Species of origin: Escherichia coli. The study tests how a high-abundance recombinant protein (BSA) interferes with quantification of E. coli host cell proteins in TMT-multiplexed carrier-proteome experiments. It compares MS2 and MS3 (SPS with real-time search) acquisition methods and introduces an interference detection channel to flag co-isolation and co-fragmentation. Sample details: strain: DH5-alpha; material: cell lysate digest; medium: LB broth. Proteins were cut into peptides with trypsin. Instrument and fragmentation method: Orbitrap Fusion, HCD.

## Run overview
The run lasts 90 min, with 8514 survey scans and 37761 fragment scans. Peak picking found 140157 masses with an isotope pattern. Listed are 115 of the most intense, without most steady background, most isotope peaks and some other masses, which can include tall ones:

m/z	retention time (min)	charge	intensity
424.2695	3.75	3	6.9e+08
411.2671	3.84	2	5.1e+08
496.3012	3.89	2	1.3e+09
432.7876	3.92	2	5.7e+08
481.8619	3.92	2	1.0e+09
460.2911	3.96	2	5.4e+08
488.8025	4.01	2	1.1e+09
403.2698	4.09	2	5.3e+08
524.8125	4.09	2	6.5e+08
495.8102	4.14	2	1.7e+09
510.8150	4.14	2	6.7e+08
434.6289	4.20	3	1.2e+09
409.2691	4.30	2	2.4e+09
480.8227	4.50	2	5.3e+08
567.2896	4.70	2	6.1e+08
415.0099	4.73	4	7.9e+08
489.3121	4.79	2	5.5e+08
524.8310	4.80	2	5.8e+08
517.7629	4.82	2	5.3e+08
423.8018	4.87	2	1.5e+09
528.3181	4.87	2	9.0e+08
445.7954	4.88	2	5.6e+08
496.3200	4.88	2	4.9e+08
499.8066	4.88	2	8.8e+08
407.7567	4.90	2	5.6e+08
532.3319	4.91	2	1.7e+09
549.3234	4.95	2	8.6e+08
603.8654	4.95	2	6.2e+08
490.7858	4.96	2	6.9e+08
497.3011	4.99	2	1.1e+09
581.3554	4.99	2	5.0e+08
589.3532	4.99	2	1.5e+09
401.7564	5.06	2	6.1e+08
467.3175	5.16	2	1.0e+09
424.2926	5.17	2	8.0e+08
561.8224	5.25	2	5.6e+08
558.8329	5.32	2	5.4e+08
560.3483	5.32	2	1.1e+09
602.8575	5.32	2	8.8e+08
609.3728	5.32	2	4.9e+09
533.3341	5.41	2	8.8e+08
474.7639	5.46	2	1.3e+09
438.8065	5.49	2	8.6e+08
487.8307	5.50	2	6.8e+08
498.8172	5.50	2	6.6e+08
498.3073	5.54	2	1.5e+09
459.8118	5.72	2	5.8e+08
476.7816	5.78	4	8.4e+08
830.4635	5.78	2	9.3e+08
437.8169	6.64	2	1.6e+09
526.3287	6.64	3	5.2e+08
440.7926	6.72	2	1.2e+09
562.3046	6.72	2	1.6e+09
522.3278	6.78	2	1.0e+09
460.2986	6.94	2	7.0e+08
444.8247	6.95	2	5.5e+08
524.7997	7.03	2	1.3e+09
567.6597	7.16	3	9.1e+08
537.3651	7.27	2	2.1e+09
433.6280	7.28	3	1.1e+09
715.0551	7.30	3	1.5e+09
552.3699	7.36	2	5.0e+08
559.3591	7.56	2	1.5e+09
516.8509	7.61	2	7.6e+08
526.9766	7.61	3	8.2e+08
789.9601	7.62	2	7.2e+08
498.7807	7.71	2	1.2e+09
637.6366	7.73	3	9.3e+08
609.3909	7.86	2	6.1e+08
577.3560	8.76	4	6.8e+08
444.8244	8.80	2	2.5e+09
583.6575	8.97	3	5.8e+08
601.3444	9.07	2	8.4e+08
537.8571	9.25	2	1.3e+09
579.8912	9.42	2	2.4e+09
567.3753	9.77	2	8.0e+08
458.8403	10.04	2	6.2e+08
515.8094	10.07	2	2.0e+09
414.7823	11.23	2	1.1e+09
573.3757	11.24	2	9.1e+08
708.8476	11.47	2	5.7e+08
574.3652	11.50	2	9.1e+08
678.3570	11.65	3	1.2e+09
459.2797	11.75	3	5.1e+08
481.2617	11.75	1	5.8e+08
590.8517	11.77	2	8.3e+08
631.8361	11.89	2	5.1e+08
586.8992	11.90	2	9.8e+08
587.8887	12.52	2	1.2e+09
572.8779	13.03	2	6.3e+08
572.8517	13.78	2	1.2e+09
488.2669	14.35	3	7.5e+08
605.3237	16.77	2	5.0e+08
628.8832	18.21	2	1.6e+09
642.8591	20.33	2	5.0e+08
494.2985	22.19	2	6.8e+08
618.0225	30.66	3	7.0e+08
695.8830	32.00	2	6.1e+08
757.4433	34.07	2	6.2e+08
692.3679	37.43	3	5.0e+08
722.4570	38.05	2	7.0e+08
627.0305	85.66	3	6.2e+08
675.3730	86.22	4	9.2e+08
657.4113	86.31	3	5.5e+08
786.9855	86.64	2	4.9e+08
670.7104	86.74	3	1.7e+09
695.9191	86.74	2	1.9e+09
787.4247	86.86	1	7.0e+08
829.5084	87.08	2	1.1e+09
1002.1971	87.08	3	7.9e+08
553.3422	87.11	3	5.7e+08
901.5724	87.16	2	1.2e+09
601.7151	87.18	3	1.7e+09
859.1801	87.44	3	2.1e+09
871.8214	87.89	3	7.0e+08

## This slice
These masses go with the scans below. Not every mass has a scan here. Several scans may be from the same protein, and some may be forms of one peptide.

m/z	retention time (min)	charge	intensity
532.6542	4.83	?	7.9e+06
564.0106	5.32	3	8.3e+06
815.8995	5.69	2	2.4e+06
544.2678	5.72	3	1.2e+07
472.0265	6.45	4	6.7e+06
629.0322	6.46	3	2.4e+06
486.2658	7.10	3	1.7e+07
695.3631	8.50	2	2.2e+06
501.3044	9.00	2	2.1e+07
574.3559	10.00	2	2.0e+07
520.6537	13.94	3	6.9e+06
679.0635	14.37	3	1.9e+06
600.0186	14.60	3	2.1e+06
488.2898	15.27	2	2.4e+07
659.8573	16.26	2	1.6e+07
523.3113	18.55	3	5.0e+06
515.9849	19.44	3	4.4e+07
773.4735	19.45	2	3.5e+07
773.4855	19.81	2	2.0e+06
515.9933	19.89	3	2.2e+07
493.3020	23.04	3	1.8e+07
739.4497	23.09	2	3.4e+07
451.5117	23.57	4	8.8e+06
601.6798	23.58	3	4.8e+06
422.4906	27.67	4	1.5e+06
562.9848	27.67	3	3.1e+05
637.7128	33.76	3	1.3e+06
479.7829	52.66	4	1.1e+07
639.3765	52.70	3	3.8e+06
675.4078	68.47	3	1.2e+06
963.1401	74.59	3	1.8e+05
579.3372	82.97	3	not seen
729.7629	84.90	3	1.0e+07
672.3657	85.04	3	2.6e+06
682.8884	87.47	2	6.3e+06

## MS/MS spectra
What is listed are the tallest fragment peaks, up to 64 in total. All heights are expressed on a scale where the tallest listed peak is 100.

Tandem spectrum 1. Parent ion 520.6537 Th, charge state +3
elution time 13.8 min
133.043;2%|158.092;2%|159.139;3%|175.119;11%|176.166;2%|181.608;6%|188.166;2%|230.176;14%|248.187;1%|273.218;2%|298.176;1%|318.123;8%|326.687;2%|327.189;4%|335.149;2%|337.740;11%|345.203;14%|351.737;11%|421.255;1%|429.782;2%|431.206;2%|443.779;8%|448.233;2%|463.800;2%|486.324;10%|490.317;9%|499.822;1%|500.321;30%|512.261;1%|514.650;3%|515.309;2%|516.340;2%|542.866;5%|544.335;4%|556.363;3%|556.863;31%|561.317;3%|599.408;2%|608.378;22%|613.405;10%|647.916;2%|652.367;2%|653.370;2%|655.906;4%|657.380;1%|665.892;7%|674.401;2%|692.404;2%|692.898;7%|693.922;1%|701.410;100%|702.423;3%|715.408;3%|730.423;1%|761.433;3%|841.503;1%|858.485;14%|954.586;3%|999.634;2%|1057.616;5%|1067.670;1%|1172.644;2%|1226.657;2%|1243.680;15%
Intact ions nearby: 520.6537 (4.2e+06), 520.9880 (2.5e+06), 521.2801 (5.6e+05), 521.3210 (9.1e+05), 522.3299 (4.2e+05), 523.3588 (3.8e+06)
Candidates, best first:
- (tmt)-DK(tmt)PSLIIC(cam)R (confidence 99%)
Annotated peaks: 133.043 imm(C(cam)), 158.092 y1-NH3, 175.119 y1, 298.176 int(PSL), 318.123 y2-NH3, 335.149 y2, 345.203 b1, 351.737 b2^2, 431.206 y3-NH3, 443.779 b4^2, 448.233 y3, 500.321 b5^2, 514.650 precursor-H2O^3, 556.863 b6^2, 561.317 y4, 608.378 y8^2, 613.405 b7^2, 657.380 y5-NH3, 674.401 y5, 761.433 y6, 858.485 y7, 999.634 b5

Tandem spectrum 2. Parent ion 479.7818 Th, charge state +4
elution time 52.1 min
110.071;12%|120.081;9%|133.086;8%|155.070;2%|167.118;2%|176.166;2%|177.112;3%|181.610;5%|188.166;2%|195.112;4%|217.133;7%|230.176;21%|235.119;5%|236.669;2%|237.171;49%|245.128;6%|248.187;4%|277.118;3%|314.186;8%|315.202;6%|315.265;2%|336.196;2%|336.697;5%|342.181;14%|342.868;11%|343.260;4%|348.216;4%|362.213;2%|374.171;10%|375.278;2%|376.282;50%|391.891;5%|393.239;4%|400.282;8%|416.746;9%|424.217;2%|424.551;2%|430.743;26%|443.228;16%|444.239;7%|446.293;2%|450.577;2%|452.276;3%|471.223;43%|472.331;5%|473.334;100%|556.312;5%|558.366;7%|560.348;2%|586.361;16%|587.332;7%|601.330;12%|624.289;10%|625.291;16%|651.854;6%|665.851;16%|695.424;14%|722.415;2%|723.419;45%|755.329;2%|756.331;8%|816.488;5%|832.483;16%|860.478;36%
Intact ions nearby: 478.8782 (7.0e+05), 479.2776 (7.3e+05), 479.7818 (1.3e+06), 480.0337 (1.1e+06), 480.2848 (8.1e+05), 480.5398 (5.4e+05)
Candidates, best first:
- (tmt)-LGWHHPPFEIPK(tmt) (confidence 99%)
Annotated peaks: 110.071 imm(H), 120.081 imm(F), 167.118 int(PP-CO), 195.112 int(PP), 217.133 int(PF-CO), 235.119 int(HP), 237.171 y2^2, 245.128 int(PF), 315.265 a1, 343.260 b1, 362.213 b4^2, 376.282 y1, 400.282 b2, 430.743 b5^2, 444.239 b9^3, 473.334 y2, 558.366 a3, 586.361 b3, 601.330 b8^2, 665.851 b9^2, 695.424 a4, 723.419 b4, 832.483 a5, 860.478 b5

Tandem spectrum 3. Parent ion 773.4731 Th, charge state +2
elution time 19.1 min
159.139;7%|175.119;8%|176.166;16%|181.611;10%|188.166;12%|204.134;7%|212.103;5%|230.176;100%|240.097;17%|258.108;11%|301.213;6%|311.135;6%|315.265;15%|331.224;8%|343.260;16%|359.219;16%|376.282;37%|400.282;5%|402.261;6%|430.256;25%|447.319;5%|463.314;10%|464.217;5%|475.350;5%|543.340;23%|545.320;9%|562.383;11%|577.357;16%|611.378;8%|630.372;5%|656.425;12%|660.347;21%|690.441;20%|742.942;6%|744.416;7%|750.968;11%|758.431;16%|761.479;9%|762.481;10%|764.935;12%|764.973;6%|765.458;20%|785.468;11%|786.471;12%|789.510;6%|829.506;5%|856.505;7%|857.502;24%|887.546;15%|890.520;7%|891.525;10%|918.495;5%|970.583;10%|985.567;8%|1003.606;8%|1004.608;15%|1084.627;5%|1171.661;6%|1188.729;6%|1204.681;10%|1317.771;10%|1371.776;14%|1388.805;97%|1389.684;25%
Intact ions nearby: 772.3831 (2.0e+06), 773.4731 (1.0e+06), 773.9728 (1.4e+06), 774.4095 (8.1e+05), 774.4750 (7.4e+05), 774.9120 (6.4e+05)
Candidates, best first:
- (tmt)-EAILEAQSVK(tmt) (confidence 99%)
Annotated peaks: 331.224 a1, 359.219 b1, 376.282 y1, 402.261 a2, 430.256 b2, 475.350 y2, 543.340 b3, 562.383 y3, 656.425 b4, 690.441 y4, 761.479 y5, 785.468 b5, 856.505 b6, 890.520 y6, 1003.606 y7

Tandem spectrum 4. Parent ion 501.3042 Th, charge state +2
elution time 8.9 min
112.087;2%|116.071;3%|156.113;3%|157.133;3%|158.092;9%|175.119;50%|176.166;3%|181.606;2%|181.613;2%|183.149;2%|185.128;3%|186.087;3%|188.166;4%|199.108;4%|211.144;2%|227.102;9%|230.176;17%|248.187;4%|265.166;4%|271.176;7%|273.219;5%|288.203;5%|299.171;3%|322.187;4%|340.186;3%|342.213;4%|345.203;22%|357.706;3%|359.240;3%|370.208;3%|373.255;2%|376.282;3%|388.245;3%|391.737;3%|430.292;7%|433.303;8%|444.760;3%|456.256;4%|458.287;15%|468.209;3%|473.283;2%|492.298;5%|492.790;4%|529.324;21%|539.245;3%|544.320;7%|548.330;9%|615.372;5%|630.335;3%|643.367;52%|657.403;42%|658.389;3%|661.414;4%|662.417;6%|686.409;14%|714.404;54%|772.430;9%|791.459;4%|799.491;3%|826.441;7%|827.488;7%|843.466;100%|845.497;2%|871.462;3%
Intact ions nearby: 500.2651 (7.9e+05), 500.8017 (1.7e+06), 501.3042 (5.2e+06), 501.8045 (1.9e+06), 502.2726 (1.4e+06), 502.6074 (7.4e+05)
Candidates, best first:
- (tmt)-DLANAIR (confidence 99%)
Annotated peaks: 112.087 imm(R-NH3), 157.133 int(LA-CO), 158.092 y1-NH3, 175.119 y1, 185.128 int(LA), 186.087 int(AN), 271.176 y2-NH3, 288.203 y2, 299.171 int(LAN), 342.213 y3-NH3, 345.203 b1, 359.240 y3, 370.208 int(LANA), 430.292 a2, 456.256 y4-NH3, 458.287 b2, 473.283 y4, 492.298 precursor-H2O^2, 492.790 precursor-NH3^2, 529.324 b3, 544.320 y5, 615.372 a4, 643.367 b4, 657.403 y6, 686.409 a5, 714.404 b5, 799.491 a6, 827.488 b6

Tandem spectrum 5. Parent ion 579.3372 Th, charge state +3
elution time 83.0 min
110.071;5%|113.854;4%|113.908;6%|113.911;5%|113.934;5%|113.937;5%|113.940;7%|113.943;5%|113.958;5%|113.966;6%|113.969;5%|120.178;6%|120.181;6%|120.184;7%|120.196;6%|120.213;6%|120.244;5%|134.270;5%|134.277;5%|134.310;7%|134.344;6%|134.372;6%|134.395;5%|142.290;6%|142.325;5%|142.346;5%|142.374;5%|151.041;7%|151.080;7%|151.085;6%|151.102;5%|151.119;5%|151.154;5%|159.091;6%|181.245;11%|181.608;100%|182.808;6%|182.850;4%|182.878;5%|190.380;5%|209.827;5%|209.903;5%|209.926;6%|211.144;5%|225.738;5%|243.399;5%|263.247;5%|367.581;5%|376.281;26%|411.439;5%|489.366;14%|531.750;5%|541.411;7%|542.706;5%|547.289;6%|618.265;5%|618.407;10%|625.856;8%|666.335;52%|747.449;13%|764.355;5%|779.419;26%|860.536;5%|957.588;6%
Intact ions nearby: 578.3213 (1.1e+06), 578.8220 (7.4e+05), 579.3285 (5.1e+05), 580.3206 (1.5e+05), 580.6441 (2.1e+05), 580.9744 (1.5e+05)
Candidates, best first:
- (tmt)-TGYDLPLEELK(tmt) (confidence 99%)
Annotated peaks: 376.281 y1, 489.366 y2, 618.407 y3, 666.335 b4, 747.449 y4, 779.419 b5, 860.536 y5, 957.588 y6

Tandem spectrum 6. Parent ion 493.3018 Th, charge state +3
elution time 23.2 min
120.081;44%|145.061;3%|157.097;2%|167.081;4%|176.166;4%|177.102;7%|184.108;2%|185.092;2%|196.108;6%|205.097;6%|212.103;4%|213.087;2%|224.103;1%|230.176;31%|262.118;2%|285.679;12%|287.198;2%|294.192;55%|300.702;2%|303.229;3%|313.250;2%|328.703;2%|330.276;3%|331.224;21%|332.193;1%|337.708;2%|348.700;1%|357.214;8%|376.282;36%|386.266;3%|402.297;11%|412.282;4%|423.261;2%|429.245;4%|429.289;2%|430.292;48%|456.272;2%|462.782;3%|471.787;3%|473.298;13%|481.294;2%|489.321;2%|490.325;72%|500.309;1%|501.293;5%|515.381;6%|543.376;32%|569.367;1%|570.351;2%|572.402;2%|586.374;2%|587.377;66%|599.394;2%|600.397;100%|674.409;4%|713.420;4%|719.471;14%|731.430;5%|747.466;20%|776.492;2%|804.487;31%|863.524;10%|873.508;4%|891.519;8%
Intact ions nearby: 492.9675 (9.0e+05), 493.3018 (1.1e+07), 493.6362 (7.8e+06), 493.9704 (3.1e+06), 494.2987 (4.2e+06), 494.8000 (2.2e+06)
Candidates, best first:
- (tmt)-TVIGFGSPNK(tmt) (confidence 99%)
Annotated peaks: 120.081 imm(F), 145.061 int(GS), 157.097 int(SP-CO), 167.081 int(SP-H2O), 177.102 int(GF-CO), 185.092 int(SP), 205.097 int(GF), 285.679 y3-NH3^2, 294.192 y3^2, 303.229 a1, 328.703 y4-H2O^2, 331.224 b1, 337.708 y4^2, 357.214 y5-H2O^2, 376.282 y1, 402.297 a2, 412.282 b2-H2O, 430.292 b2, 473.298 y2-NH3, 490.325 y2, 515.381 a3, 543.376 b3, 569.367 y3-H2O, 570.351 y3-NH3, 572.402 a4, 587.377 y3, 600.397 b4, 674.409 y4, 713.420 y5-H2O, 719.471 a5, 731.430 y5, 747.466 b5, 776.492 a6, 804.487 b6, 863.524 a7, 873.508 b7-H2O, 891.519 b7

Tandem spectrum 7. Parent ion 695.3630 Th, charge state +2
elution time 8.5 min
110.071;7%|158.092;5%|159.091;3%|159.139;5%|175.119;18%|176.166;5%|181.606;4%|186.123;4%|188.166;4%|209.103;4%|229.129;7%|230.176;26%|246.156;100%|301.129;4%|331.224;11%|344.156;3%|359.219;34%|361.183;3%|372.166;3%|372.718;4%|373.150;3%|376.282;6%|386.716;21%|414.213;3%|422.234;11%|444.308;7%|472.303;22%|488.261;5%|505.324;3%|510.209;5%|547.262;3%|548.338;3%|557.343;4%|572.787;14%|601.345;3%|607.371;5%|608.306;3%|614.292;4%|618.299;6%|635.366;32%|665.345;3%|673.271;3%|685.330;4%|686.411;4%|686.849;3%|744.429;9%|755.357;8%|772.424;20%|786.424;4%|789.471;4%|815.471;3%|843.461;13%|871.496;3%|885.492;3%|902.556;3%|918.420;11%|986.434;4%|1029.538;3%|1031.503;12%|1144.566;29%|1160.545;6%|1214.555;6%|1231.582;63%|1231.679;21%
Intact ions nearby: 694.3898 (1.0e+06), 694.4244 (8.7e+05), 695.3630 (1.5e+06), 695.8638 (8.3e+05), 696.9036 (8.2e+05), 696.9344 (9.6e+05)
Candidates, best first:
- (tmt)-EIYHAWDAR (confidence 99%)
Annotated peaks: 110.071 imm(H), 158.092 y1-NH3, 159.091 imm(W), 175.119 y1, 209.103 int(HA), 229.129 y2-NH3, 246.156 y2, 301.129 int(YH), 331.224 a1, 344.156 y3-NH3, 359.219 b1, 361.183 y3, 372.166 int(YHA), 373.150 int(AWD), 386.716 b4^2, 414.213 int(IYH), 422.234 b5^2, 444.308 a2, 472.303 b2, 510.209 int(HAWD), 547.262 y4, 572.787 b7^2, 607.371 a3, 608.306 b8^2, 618.299 y5, 635.366 b3, 686.849 precursor-NH3^2, 744.429 a4, 755.357 y6, 772.424 b4, 843.461 b5, 918.420 y7, 1029.538 b6, 1031.503 y8, 1144.566 b7

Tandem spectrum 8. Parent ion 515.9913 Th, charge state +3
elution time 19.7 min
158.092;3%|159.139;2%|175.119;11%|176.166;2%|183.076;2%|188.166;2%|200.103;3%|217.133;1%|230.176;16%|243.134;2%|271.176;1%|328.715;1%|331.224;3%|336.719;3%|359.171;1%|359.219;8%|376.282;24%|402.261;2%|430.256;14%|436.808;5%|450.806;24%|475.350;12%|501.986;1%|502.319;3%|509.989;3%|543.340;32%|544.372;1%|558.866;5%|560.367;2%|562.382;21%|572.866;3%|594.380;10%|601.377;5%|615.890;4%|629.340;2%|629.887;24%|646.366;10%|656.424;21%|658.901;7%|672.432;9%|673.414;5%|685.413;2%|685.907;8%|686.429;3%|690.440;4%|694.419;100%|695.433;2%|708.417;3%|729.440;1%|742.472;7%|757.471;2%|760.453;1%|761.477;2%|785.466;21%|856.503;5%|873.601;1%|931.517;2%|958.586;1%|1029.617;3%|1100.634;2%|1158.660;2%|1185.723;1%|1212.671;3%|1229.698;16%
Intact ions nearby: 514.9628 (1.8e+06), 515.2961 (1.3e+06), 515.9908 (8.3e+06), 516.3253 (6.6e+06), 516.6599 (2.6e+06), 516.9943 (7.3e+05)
The same neutral mass as scan 3, in a different charge state. Recurring here: scan 3's b4, b5, b6, y1, y2, y3, y4 and y5.
Candidates, best first:
- (tmt)-EAILEAQSVK(tmt) (confidence 90%)
Annotated peaks: 331.224 a1, 336.719 y4-H2O^2, 359.219 b1, 376.282 y1, 402.261 a2, 430.256 b2, 475.350 y2, 509.989 precursor-H2O^3, 543.340 b3, 544.372 y3-H2O, 562.382 y3, 594.380 y9^2, 656.424 b4, 672.432 y4-H2O, 673.414 y4-NH3, 690.440 y4, 757.471 a5, 761.477 y5, 785.466 b5, 856.503 b6

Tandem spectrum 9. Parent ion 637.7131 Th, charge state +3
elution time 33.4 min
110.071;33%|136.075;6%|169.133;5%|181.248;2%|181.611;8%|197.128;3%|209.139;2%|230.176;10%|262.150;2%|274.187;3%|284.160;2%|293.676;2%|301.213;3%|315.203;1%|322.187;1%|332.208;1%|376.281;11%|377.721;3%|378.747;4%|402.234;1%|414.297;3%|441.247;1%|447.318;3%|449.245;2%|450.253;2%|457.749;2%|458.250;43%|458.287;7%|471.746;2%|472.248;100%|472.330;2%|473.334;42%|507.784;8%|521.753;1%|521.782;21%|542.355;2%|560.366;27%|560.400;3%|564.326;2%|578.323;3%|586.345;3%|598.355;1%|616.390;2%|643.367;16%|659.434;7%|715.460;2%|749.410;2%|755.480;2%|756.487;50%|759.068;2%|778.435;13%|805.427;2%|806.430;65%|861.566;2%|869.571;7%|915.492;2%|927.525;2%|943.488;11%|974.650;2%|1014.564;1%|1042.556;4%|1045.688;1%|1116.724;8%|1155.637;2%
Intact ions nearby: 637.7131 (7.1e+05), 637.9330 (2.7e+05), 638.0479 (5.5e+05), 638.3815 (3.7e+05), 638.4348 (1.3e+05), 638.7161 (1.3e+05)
Candidates, best first:
- (tmt)-LDQGYHVIPVSPK(tmt) (confidence 99%)
Annotated peaks: 110.071 imm(H), 136.075 imm(Y), 169.133 int(PV-CO), 197.128 int(PV), 284.160 int(PVS), 376.281 y1, 378.747 y5^2, 458.287 b2, 472.248 b6^2, 473.334 y2, 521.782 b7^2, 542.355 y3-H2O, 560.366 y3, 578.323 b8^2, 586.345 b3, 643.367 b4, 659.434 y4, 756.487 y5, 778.435 a5, 806.430 b5, 869.571 y6, 915.492 a6, 943.488 b6, 1014.564 a7, 1042.556 b7, 1155.637 b8

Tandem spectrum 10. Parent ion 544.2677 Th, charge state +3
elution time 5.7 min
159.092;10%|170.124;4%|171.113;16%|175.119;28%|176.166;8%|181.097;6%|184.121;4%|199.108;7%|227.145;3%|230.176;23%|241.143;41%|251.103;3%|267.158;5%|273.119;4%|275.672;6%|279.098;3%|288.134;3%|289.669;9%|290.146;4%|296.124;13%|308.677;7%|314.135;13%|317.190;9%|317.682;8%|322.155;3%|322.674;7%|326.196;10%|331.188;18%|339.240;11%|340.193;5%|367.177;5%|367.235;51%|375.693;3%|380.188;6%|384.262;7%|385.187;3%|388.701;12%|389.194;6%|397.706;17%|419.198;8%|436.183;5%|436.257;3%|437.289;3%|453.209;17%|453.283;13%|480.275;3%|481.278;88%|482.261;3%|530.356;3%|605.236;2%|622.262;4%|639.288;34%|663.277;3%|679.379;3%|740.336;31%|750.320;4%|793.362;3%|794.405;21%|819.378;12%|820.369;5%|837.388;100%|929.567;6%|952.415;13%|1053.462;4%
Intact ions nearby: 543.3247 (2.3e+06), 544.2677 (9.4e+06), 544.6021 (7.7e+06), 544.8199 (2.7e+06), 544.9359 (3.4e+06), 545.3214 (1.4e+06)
Candidates, best first:
- (tmt)-HNPTDPTWYDR (confidence 99%)
Annotated peaks: 159.092 imm(W), 171.113 int(PT-CO), 175.119 y1, 181.097 int(PT-H2O), 184.121 b1^2, 199.108 int(PT), 241.143 b2^2, 251.103 int(YD-CO), 273.119 y2-NH3, 279.098 int(YD), 288.134 int(TW), 289.669 b3^2, 290.146 y2, 296.124 int(PTD-H2O), 314.135 int(PTD), 331.188 b4-H2O^2, 339.240 a1, 340.193 b4^2, 367.177 int(PTW-H2O), 367.235 b1, 385.187 int(PTW), 388.701 b5-H2O^2, 389.194 b5-NH3^2, 397.706 b5^2, 419.198 y6^2, 436.183 y3-NH3, 453.209 y3, 453.283 a2, 481.278 b2, 622.262 y4-NH3, 639.288 y4, 663.277 int(PTWYD), 679.379 b4, 740.336 y5, 794.405 b5, 819.378 y6-H2O, 820.369 y6-NH3, 837.388 y6, 952.415 y7, 1053.462 y8

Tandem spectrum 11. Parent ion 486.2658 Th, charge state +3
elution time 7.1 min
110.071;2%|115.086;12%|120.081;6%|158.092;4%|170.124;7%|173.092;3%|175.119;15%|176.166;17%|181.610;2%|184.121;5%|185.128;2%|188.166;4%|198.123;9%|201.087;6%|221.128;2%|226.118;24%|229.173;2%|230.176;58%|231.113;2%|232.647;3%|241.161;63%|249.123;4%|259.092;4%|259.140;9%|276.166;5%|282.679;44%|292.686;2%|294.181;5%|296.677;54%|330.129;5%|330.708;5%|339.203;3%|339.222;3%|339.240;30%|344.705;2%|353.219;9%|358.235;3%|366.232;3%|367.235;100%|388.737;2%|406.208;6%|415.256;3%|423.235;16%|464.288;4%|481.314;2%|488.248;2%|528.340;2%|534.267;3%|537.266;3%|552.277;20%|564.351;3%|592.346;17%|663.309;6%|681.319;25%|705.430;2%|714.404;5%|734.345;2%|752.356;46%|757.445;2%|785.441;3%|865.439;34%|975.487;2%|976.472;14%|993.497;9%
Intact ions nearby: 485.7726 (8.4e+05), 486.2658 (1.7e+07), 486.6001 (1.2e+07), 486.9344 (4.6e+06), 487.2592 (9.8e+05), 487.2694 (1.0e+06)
Candidates, best first:
- (tmt)-HPQLAEEFTR (confidence 99%)
Annotated peaks: 110.071 imm(H), 120.081 imm(F), 158.092 y1-NH3, 173.092 int(AE-CO), 175.119 y1, 184.121 b1^2, 185.128 int(LA), 198.123 int(PQ-CO), 201.087 int(AE), 221.128 int(FT-CO), 226.118 int(PQ), 231.113 int(FT-H2O), 232.647 b2^2, 249.123 int(FT), 259.092 int(EE), 259.140 y2-NH3, 276.166 y2, 296.677 b3^2, 330.129 int(AEE), 339.203 int(PQL), 339.240 a1, 344.705 b4-NH3^2, 353.219 b4^2, 367.235 b1, 388.737 b5^2, 406.208 y3-NH3, 423.235 y3, 464.288 b2, 488.248 y8-H2O^2, 534.267 y4-H2O, 537.266 y9-NH3^2, 552.277 y4, 564.351 a3, 592.346 b3, 663.309 y5-H2O, 681.319 y5, 705.430 b4, 734.345 y6-H2O, 752.356 y6, 865.439 y7, 975.487 y8-H2O, 976.472 y8-NH3, 993.497 y8

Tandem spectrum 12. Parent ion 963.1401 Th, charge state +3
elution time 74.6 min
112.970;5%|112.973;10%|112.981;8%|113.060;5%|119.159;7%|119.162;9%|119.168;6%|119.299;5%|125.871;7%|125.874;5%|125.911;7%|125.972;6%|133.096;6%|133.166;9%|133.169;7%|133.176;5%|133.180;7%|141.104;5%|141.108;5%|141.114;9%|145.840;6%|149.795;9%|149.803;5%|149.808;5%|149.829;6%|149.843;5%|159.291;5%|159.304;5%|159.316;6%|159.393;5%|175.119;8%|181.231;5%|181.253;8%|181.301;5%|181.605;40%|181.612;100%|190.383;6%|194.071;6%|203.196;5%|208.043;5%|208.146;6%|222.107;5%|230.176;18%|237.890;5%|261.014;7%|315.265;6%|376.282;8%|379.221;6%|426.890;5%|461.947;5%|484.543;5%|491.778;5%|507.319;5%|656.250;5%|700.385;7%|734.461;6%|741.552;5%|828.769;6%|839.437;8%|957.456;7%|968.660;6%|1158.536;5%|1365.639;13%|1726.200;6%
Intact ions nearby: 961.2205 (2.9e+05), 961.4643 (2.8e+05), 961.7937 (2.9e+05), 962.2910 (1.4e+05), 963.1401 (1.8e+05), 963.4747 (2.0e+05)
Candidates, best first: unknown

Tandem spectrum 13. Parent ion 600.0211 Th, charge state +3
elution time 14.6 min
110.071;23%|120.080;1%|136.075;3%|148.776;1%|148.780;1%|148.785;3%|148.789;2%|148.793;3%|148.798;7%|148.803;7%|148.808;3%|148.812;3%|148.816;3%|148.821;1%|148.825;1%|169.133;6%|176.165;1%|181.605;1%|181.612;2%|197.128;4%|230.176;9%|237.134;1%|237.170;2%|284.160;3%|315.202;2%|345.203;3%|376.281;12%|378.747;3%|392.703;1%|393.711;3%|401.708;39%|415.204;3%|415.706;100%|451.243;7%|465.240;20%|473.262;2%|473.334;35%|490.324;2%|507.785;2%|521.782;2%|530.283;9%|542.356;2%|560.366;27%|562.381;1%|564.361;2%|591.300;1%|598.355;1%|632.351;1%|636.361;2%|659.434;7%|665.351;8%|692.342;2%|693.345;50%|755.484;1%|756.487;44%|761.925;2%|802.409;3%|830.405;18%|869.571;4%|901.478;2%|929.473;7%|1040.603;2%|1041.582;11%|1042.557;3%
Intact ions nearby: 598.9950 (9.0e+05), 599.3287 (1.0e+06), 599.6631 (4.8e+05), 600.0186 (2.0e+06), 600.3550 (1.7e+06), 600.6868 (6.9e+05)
Relative to scan 9, the neutral mass is about 113.08 Da lighter. Shared peaks include scan 9's y1, y2, y3, y4, y5, y5^2 and y6. Shifted by that mass: scan 9's b2 to 345.203 (b1 here), b3 to 473.262 (b2 here), b4 to 530.283 (b3 here), b5 to 693.345 (b4 here), b6 to 830.405 (b5 here).
Candidates, best first:
- (tmt)-DQGYHVIPVSPK(tmt) (confidence 99%)
Annotated peaks: 110.071 imm(H), 136.075 imm(Y), 169.133 int(PV-CO), 197.128 int(PV), 237.134 int(HV), 237.170 y2^2, 284.160 int(PVS), 345.203 b1, 376.281 y1, 378.747 y5^2, 415.706 b5^2, 465.240 b6^2, 473.262 b2, 473.334 y2, 521.782 b7^2, 530.283 b3, 542.356 y3-H2O, 560.366 y3, 659.434 y4, 665.351 a4, 693.345 b4, 756.487 y5, 802.409 a5, 830.405 b5, 869.571 y6, 901.478 a6, 929.473 b6, 1042.557 b7

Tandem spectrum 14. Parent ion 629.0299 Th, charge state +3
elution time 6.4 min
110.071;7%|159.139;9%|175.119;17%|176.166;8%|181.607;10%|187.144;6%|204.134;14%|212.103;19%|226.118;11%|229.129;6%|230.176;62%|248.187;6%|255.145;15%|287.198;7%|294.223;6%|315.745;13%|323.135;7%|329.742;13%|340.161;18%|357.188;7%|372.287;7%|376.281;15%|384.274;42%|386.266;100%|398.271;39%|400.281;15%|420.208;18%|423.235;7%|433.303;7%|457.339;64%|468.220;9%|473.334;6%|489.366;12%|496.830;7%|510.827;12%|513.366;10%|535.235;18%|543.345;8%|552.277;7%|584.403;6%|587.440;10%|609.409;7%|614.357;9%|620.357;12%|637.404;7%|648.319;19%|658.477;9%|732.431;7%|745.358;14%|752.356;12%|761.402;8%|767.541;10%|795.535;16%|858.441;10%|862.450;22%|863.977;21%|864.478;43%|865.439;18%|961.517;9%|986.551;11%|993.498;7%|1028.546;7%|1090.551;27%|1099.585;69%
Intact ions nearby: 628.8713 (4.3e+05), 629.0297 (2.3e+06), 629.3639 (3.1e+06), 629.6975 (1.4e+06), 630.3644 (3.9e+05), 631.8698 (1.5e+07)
Relative to scan 11, this peptide measures about 428.29 Da heavier. The peaks in common include scan 11's y1, y3, y4, y6, y7 and y8. Moved by the same mass, divided by the ion's charge: that scan's b1 to 795.535 (b3 here), b1^2 to 398.271 (b3^2 here), b3^2 to 510.827 (b5^2 here).
Candidates, best first:
- (tmt)-K(tmt)AHPQLAEEFTR (confidence 99%)
Annotated peaks: 110.071 imm(H), 175.119 y1, 294.223 b1^2, 329.742 b2^2, 398.271 b3^2, 423.235 y3, 510.827 b5^2, 552.277 y4, 658.477 b2, 752.356 y6, 767.541 a3, 795.535 b3, 865.439 y7, 993.498 y8, 1090.551 y9

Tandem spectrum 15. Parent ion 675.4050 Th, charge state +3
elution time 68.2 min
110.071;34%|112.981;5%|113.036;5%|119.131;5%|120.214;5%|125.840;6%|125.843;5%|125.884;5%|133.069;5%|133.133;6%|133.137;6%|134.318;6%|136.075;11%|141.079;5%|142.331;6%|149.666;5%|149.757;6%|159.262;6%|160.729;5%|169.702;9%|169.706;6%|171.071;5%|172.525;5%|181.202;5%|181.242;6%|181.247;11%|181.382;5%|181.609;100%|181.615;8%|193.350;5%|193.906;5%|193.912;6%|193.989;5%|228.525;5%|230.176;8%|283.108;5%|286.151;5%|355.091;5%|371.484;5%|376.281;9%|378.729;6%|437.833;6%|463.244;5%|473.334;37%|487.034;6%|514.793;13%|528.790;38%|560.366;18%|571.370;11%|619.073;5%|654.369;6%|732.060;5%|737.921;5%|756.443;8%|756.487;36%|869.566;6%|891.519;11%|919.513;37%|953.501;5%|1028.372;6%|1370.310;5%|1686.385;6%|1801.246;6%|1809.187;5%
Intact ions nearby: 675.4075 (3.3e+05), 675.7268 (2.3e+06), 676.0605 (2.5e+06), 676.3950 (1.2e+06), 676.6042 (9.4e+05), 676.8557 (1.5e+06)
Compared with scan 9, the neutral mass is about 113.08 Da heavier. Recurring here: that scan's y1, y2, y3, y5 and y6. Moved by the same mass, divided by the ion's charge: that scan's b2 to 571.370 (b3 here), b4 to 756.443 (b5 here), b5 to 919.513 (b6 here), b6^2 to 528.790 (b7^2 here).
Candidates, best first:
- (tmt)-LLDQGYHVIPVSPK(tmt) (confidence 99%)
Annotated peaks: 110.071 imm(H), 136.075 imm(Y), 376.281 y1, 473.334 y2, 528.790 b7^2, 560.366 y3, 571.370 b3, 756.443 b5, 756.487 y5, 869.566 y6, 891.519 a6, 919.513 b6

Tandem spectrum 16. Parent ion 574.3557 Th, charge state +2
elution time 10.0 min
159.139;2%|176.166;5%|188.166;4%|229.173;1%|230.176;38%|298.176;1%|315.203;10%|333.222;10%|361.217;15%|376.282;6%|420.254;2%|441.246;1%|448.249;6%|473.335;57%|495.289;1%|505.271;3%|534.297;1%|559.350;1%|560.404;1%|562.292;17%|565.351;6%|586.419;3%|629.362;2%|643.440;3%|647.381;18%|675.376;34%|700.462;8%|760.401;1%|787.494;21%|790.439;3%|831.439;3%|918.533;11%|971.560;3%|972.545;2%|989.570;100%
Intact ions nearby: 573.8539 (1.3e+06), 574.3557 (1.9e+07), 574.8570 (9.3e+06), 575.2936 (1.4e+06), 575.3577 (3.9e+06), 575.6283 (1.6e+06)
Candidates, best first:
- (tmt)-MSGGLPK(tmt) (confidence 99%)
Annotated peaks: 333.222 a1, 361.217 b1, 376.282 y1, 420.254 a2, 448.249 b2, 473.335 y2, 505.271 b3, 534.297 a4, 562.292 b4, 565.351 precursor-H2O^2, 586.419 y3, 643.440 y4, 647.381 a5, 675.376 b5, 700.462 y5, 787.494 y6

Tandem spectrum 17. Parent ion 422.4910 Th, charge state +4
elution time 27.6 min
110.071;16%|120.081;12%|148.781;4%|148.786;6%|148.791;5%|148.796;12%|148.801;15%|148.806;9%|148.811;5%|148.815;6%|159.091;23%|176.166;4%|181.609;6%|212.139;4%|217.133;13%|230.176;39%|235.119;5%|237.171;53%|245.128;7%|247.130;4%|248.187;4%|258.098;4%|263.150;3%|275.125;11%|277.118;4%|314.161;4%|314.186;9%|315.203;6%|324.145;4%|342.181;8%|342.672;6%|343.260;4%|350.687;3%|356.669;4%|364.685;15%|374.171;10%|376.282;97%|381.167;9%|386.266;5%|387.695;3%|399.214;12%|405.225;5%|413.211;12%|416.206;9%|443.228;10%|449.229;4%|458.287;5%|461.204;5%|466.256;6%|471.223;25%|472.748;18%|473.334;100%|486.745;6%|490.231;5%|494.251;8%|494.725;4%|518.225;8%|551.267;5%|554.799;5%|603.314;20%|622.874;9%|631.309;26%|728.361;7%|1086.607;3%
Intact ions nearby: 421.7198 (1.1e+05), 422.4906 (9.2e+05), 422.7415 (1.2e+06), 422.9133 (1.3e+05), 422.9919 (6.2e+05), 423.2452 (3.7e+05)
Compared with scan 2, the neutral mass is about 229.16 Da lighter. Shared peaks include scan 2's y2^2. Moved by the same mass, divided by the ion's charge: that scan's b4 to 494.251, b5 to 631.309, b8^2 to 486.745, b9^2 to 551.267.
Candidates, best first:
- LGWHHPPFEIPK(tmt) (confidence 99%)
Annotated peaks: 110.071 imm(H), 120.081 imm(F), 159.091 imm(W), 217.133 int(PF-CO), 235.119 int(HP), 237.171 y2^2, 245.128 int(PF), 247.130 int(HH-CO), 275.125 int(HH), 277.118 int(FE), 324.145 int(WH), 342.181 int(PPF), 364.685 b6^2, 374.171 int(PFE), 381.167 int(GWH), 413.211 b7^2, 461.204 int(WHH), 466.256 a4, 471.223 int(PPFE), 486.745 b8^2, 494.251 b4, 518.225 int(GWHH), 551.267 b9^2, 603.314 a5, 631.309 b5, 728.361 b6

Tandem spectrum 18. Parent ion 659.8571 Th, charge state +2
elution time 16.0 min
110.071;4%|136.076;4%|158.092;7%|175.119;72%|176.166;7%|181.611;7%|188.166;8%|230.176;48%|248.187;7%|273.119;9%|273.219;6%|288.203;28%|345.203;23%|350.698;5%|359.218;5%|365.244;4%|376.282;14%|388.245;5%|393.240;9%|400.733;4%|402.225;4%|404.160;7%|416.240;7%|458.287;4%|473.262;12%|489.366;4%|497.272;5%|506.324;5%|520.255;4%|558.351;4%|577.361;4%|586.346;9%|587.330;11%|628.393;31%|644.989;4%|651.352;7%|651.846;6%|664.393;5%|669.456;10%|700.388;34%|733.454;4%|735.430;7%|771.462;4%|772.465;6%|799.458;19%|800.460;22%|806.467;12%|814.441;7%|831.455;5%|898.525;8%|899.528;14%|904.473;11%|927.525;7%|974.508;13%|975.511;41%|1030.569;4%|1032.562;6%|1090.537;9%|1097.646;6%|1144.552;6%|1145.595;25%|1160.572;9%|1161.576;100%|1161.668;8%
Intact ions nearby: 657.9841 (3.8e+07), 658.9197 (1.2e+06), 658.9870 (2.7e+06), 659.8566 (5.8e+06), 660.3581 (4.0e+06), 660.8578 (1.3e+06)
Candidates, best first:
- (tmt)-DAGLNVVMDR (confidence 99%)
Annotated peaks: 158.092 y1-NH3, 175.119 y1, 273.119 y2-NH3, 345.203 b1, 388.245 a2, 404.160 y3-NH3, 416.240 b2, 473.262 b3, 520.255 y4, 558.351 a4, 586.346 b4, 651.352 precursor-NH3^2, 700.388 b5, 771.462 a6, 799.458 b6, 898.525 b7, 974.508 y9

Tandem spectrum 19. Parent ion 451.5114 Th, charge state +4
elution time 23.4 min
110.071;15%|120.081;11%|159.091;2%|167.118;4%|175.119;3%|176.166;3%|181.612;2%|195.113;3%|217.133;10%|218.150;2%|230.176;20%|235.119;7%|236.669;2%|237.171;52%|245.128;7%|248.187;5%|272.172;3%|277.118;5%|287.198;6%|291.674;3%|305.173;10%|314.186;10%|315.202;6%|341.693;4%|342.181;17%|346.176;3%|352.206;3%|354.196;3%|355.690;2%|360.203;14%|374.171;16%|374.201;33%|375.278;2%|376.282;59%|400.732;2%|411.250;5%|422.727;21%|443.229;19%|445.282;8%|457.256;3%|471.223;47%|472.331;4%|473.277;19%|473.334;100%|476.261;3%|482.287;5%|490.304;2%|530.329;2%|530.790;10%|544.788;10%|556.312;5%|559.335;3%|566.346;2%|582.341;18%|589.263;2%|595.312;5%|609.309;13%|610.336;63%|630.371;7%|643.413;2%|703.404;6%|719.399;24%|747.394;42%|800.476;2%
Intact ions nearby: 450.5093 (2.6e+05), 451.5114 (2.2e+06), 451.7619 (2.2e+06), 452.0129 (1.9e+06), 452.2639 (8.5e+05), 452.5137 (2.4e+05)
Relative to scan 2, the neutral mass is about 113.08 Da lighter. Recurring here: that scan's y1, y2 and y2^2. Moved by the same mass, divided by the ion's charge: that scan's b2 to 287.198 (b1 here), b3 to 473.277 (b2 here), b4 to 610.336 (b3 here), b5 to 747.394 (b4 here), b5^2 to 374.201 (b4^2 here).
Candidates, best first:
- (tmt)-GWHHPPFEIPK(tmt) (confidence 99%)
Annotated peaks: 110.071 imm(H), 120.081 imm(F), 159.091 imm(W), 167.118 int(PP-CO), 195.113 int(PP), 217.133 int(PF-CO), 235.119 int(HP), 237.171 y2^2, 245.128 int(PF), 277.118 int(FE), 287.198 b1, 374.201 b4^2, 376.282 y1, 422.727 b5^2, 445.282 a2, 473.277 b2, 473.334 y2, 544.788 b7^2, 582.341 a3, 609.309 b8^2, 610.336 b3, 719.399 a4, 747.394 b4

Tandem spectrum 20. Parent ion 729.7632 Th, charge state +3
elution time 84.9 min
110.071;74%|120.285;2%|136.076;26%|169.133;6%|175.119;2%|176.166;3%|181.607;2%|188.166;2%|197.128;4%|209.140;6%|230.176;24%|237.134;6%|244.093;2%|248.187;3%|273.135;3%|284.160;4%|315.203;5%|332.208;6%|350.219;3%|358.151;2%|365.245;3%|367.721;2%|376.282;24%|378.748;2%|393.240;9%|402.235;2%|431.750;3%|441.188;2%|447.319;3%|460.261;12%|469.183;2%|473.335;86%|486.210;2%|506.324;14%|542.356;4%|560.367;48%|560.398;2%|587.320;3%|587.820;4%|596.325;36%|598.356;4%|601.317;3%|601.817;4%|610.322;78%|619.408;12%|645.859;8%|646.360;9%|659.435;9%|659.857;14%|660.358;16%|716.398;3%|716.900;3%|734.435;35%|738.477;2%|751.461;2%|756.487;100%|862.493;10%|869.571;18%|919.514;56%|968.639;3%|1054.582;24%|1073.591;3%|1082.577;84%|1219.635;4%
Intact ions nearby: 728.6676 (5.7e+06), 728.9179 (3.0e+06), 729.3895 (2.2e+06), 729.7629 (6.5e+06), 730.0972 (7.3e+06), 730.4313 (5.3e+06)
Against scan 15, this peptide measures about 163.07 Da heavier. The peaks in common include scan 15's y1, y2, y3, y5 and y6. Moved by the same mass, divided by the ion's charge: scan 15's b3 to 734.435 (b4 here), b5 to 919.514 (b6 here), b6 to 1082.577 (b7 here), b7^2 to 610.322 (b8^2 here).
Candidates, best first:
- (tmt)-YLLDQGYHVIPVSPK(tmt) (confidence 99%)
Annotated peaks: 110.071 imm(H), 136.076 imm(Y), 169.133 int(PV-CO), 197.128 int(PV), 209.140 int(HV-CO), 237.134 int(HV), 244.093 int(DQ), 284.160 int(PVS), 350.219 int(HVI), 358.151 int(GYH), 365.245 a1, 376.282 y1, 378.748 y5^2, 393.240 b1, 473.335 y2, 486.210 int(QGYH), 506.324 b2, 542.356 y3-H2O, 560.367 y3, 601.317 b8-H2O^2, 601.817 b8-NH3^2, 610.322 b8^2, 619.408 b3, 659.435 y4, 659.857 b9^2, 660.358 b9^2 iso1, 716.398 b10^2, 716.900 b10^2 iso1, 734.435 b4, 738.477 y5-H2O, 756.487 y5, 862.493 b5, 869.571 y6, 919.514 b6, 968.639 y7, 1054.582 a7, 1082.577 b7, 1219.635 b8

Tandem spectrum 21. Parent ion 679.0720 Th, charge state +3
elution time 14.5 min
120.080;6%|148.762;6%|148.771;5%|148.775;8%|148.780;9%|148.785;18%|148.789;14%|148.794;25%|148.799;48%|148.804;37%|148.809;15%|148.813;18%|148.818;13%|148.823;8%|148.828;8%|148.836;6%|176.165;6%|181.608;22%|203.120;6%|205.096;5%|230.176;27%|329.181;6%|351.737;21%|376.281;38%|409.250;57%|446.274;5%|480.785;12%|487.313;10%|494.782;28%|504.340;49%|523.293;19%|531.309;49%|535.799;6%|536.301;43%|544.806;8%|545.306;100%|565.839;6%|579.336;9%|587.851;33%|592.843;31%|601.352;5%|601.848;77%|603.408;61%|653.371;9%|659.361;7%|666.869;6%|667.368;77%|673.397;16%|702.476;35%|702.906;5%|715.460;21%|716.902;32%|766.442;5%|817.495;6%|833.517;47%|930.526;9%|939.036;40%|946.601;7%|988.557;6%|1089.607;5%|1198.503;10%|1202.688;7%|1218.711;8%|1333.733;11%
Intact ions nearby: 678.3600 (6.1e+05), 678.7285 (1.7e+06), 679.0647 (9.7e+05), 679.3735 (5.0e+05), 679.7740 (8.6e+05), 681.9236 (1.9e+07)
Candidates, best first:
- (tmt)-K(tmt)DDGNTIMVVQK(tmt) (confidence 99%)
Annotated peaks: 351.737 b2^2, 376.281 y1, 409.250 b3^2, 487.313 y2-NH3, 494.782 b5^2, 504.340 y2, 536.301 b6-H2O^2, 545.306 b6^2, 592.843 b7-H2O^2, 601.352 y9-NH3^2, 601.848 b7^2, 603.408 y3, 667.368 b8^2, 673.397 precursor-NH3^3, 702.476 y4, 716.902 b9^2, 766.442 b10^2, 817.495 b3, 833.517 y5, 946.601 y6, 988.557 b5, 1089.607 b6, 1202.688 b7, 1218.711 y9, 1333.733 b8

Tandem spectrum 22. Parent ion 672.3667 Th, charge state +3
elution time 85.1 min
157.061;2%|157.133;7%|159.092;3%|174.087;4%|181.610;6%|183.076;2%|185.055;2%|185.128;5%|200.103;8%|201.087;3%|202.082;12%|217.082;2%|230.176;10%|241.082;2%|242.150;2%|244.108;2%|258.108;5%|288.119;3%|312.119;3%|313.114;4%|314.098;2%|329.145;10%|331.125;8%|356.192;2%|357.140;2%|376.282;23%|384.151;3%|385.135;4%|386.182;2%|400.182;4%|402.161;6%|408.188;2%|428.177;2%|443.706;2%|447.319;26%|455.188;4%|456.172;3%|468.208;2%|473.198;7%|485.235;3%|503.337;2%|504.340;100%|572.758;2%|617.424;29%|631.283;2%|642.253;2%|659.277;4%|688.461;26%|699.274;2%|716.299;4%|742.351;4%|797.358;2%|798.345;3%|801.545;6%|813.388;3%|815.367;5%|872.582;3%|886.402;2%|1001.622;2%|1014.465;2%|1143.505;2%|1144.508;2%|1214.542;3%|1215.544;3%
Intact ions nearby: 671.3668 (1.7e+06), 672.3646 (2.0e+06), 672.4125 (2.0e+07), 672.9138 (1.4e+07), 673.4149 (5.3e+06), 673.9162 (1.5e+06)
Candidates, best first:
- NSEAAWGVAQEAIAIGAK(tmt) (confidence 99%)
Annotated peaks: 157.133 int(AI-CO), 159.092 imm(W), 174.087 a2, 183.076 int(EA-H2O), 185.055 b2-NH3, 185.128 int(AI), 200.103 int(AQ), 201.087 int(EA), 202.082 b2, 217.082 int(SE), 242.150 int(AIG), 244.108 int(WG), 258.108 int(QE), 288.119 int(SEA), 313.114 b3-H2O, 314.098 b3-NH3, 329.145 int(AQE), 331.125 b3, 356.192 int(GVAQ), 376.282 y1, 384.151 b4-H2O, 385.135 b4-NH3, 386.182 int(AAWG), 400.182 int(AQEA), 402.161 b4, 447.319 y2, 455.188 b5-H2O, 456.172 b5-NH3, 473.198 b5, 504.340 y3, 617.424 y4, 631.283 a6, 642.253 b6-NH3, 659.277 b6, 688.461 y5, 699.274 b7-NH3, 716.299 b7, 797.358 b8-H2O, 798.345 b8-NH3, 801.545 y6, 815.367 b8, 872.582 y7, 886.402 b9, 1001.622 y8, 1014.465 b10, 1143.505 b11, 1144.508 b11 iso1, 1214.542 b12, 1215.544 b12 iso1

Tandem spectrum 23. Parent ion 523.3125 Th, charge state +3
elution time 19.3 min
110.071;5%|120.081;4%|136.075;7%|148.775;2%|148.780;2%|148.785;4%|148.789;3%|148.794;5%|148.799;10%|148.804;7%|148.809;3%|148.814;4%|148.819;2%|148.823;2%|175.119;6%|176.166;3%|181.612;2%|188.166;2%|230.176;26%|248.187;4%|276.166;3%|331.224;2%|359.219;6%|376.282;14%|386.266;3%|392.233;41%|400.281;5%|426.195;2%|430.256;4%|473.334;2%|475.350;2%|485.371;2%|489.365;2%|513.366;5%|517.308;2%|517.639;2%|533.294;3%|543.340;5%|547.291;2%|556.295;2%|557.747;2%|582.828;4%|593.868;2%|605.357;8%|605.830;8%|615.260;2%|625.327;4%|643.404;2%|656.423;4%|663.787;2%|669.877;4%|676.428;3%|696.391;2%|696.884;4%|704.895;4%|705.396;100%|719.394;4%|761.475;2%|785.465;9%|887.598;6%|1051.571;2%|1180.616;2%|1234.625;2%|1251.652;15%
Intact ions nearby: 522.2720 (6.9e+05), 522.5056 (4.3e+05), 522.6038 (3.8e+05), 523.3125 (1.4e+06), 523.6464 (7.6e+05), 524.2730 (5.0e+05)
Candidates, best first:
- (tmt)-EAILEAQSVK(tmt) with a sodium ion in place of a proton (+21.982 Da) (unlocalised) (confidence 40%)
Annotated peaks: 331.224 a1, 359.219 b1, 376.282 y1, 430.256 b2, 475.350 y2, 517.308 precursor-H2O^3, 517.639 precursor-NH3^3, 543.340 b3, 605.357 y9^2, 656.423 b4, 761.475 y5

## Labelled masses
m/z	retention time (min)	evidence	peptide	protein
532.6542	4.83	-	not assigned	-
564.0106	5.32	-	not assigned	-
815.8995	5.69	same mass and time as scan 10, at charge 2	(tmt)-HNPTDPTWYDR	tktB
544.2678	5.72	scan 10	(tmt)-HNPTDPTWYDR	tktB
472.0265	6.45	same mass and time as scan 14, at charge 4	(tmt)-K(tmt)AHPQLAEEFTR	tktB
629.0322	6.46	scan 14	(tmt)-K(tmt)AHPQLAEEFTR	tktB
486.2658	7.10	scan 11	(tmt)-HPQLAEEFTR	tktB
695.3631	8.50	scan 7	(tmt)-EIYHAWDAR	tktB
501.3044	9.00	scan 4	(tmt)-DLANAIR	tktB
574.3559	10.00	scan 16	(tmt)-MSGGLPK(tmt)	tktB
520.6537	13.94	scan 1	(tmt)-DK(tmt)PSLIIC(cam)R	tktB
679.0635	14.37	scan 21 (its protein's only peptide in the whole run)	(tmt)-K(tmt)DDGNTIMVVQK(tmt)	slyB (rests on one peptide)
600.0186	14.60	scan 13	(tmt)-DQGYHVIPVSPK(tmt)	yccU
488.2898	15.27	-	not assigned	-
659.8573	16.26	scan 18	(tmt)-DAGLNVVMDR	yccU
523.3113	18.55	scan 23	(tmt)-EAILEAQSVK(tmt) and a sodium ion in place of a proton (+21.982 Da), position not fixed by the fragments (only a guess)	tktB, if the peptide is right
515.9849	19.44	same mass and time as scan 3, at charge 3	(tmt)-EAILEAQSVK(tmt)	tktB
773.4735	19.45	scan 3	(tmt)-EAILEAQSVK(tmt)	tktB
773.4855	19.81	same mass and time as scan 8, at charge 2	(tmt)-EAILEAQSVK(tmt)	tktB
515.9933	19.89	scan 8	(tmt)-EAILEAQSVK(tmt)	tktB
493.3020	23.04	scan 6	(tmt)-TVIGFGSPNK(tmt)	tktB
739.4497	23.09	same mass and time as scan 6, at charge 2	(tmt)-TVIGFGSPNK(tmt)	tktB
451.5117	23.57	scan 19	(tmt)-GWHHPPFEIPK(tmt)	tktB
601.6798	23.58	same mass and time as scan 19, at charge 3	(tmt)-GWHHPPFEIPK(tmt)	tktB
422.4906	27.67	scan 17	LGWHHPPFEIPK(tmt)	tktB
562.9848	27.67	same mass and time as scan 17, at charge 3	LGWHHPPFEIPK(tmt)	tktB
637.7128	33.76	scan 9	(tmt)-LDQGYHVIPVSPK(tmt)	yccU
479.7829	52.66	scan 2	(tmt)-LGWHHPPFEIPK(tmt)	tktB
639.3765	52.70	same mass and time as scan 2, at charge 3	(tmt)-LGWHHPPFEIPK(tmt)	tktB
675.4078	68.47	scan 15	(tmt)-LLDQGYHVIPVSPK(tmt)	yccU
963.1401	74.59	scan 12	not assigned	-
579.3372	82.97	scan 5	(tmt)-TGYDLPLEELK(tmt)	tktB
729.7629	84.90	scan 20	(tmt)-YLLDQGYHVIPVSPK(tmt)	yccU
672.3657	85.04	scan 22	NSEAAWGVAQEAIAIGAK(tmt)	yccU
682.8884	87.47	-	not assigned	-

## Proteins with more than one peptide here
- Scans 1, 2, 3, 4, 5, 6, 7, 8, 10, 11, 14, 16, 17 and 19: 12 peptides of Transketolase 2 (tktB, P33570). These scans cover residues 5-11, 46-56, 77-87, 225-253, 276-296, 315-326 and 328-334 of its 667 residues. Scan 23 may belong here too.
- Scans 9, 13, 15, 18, 20 and 22: 6 peptides of Uncharacterized protein YccU (yccU, P75874). These scans cover residues 35-49, 79-96 and 115-124 of its 137 residues.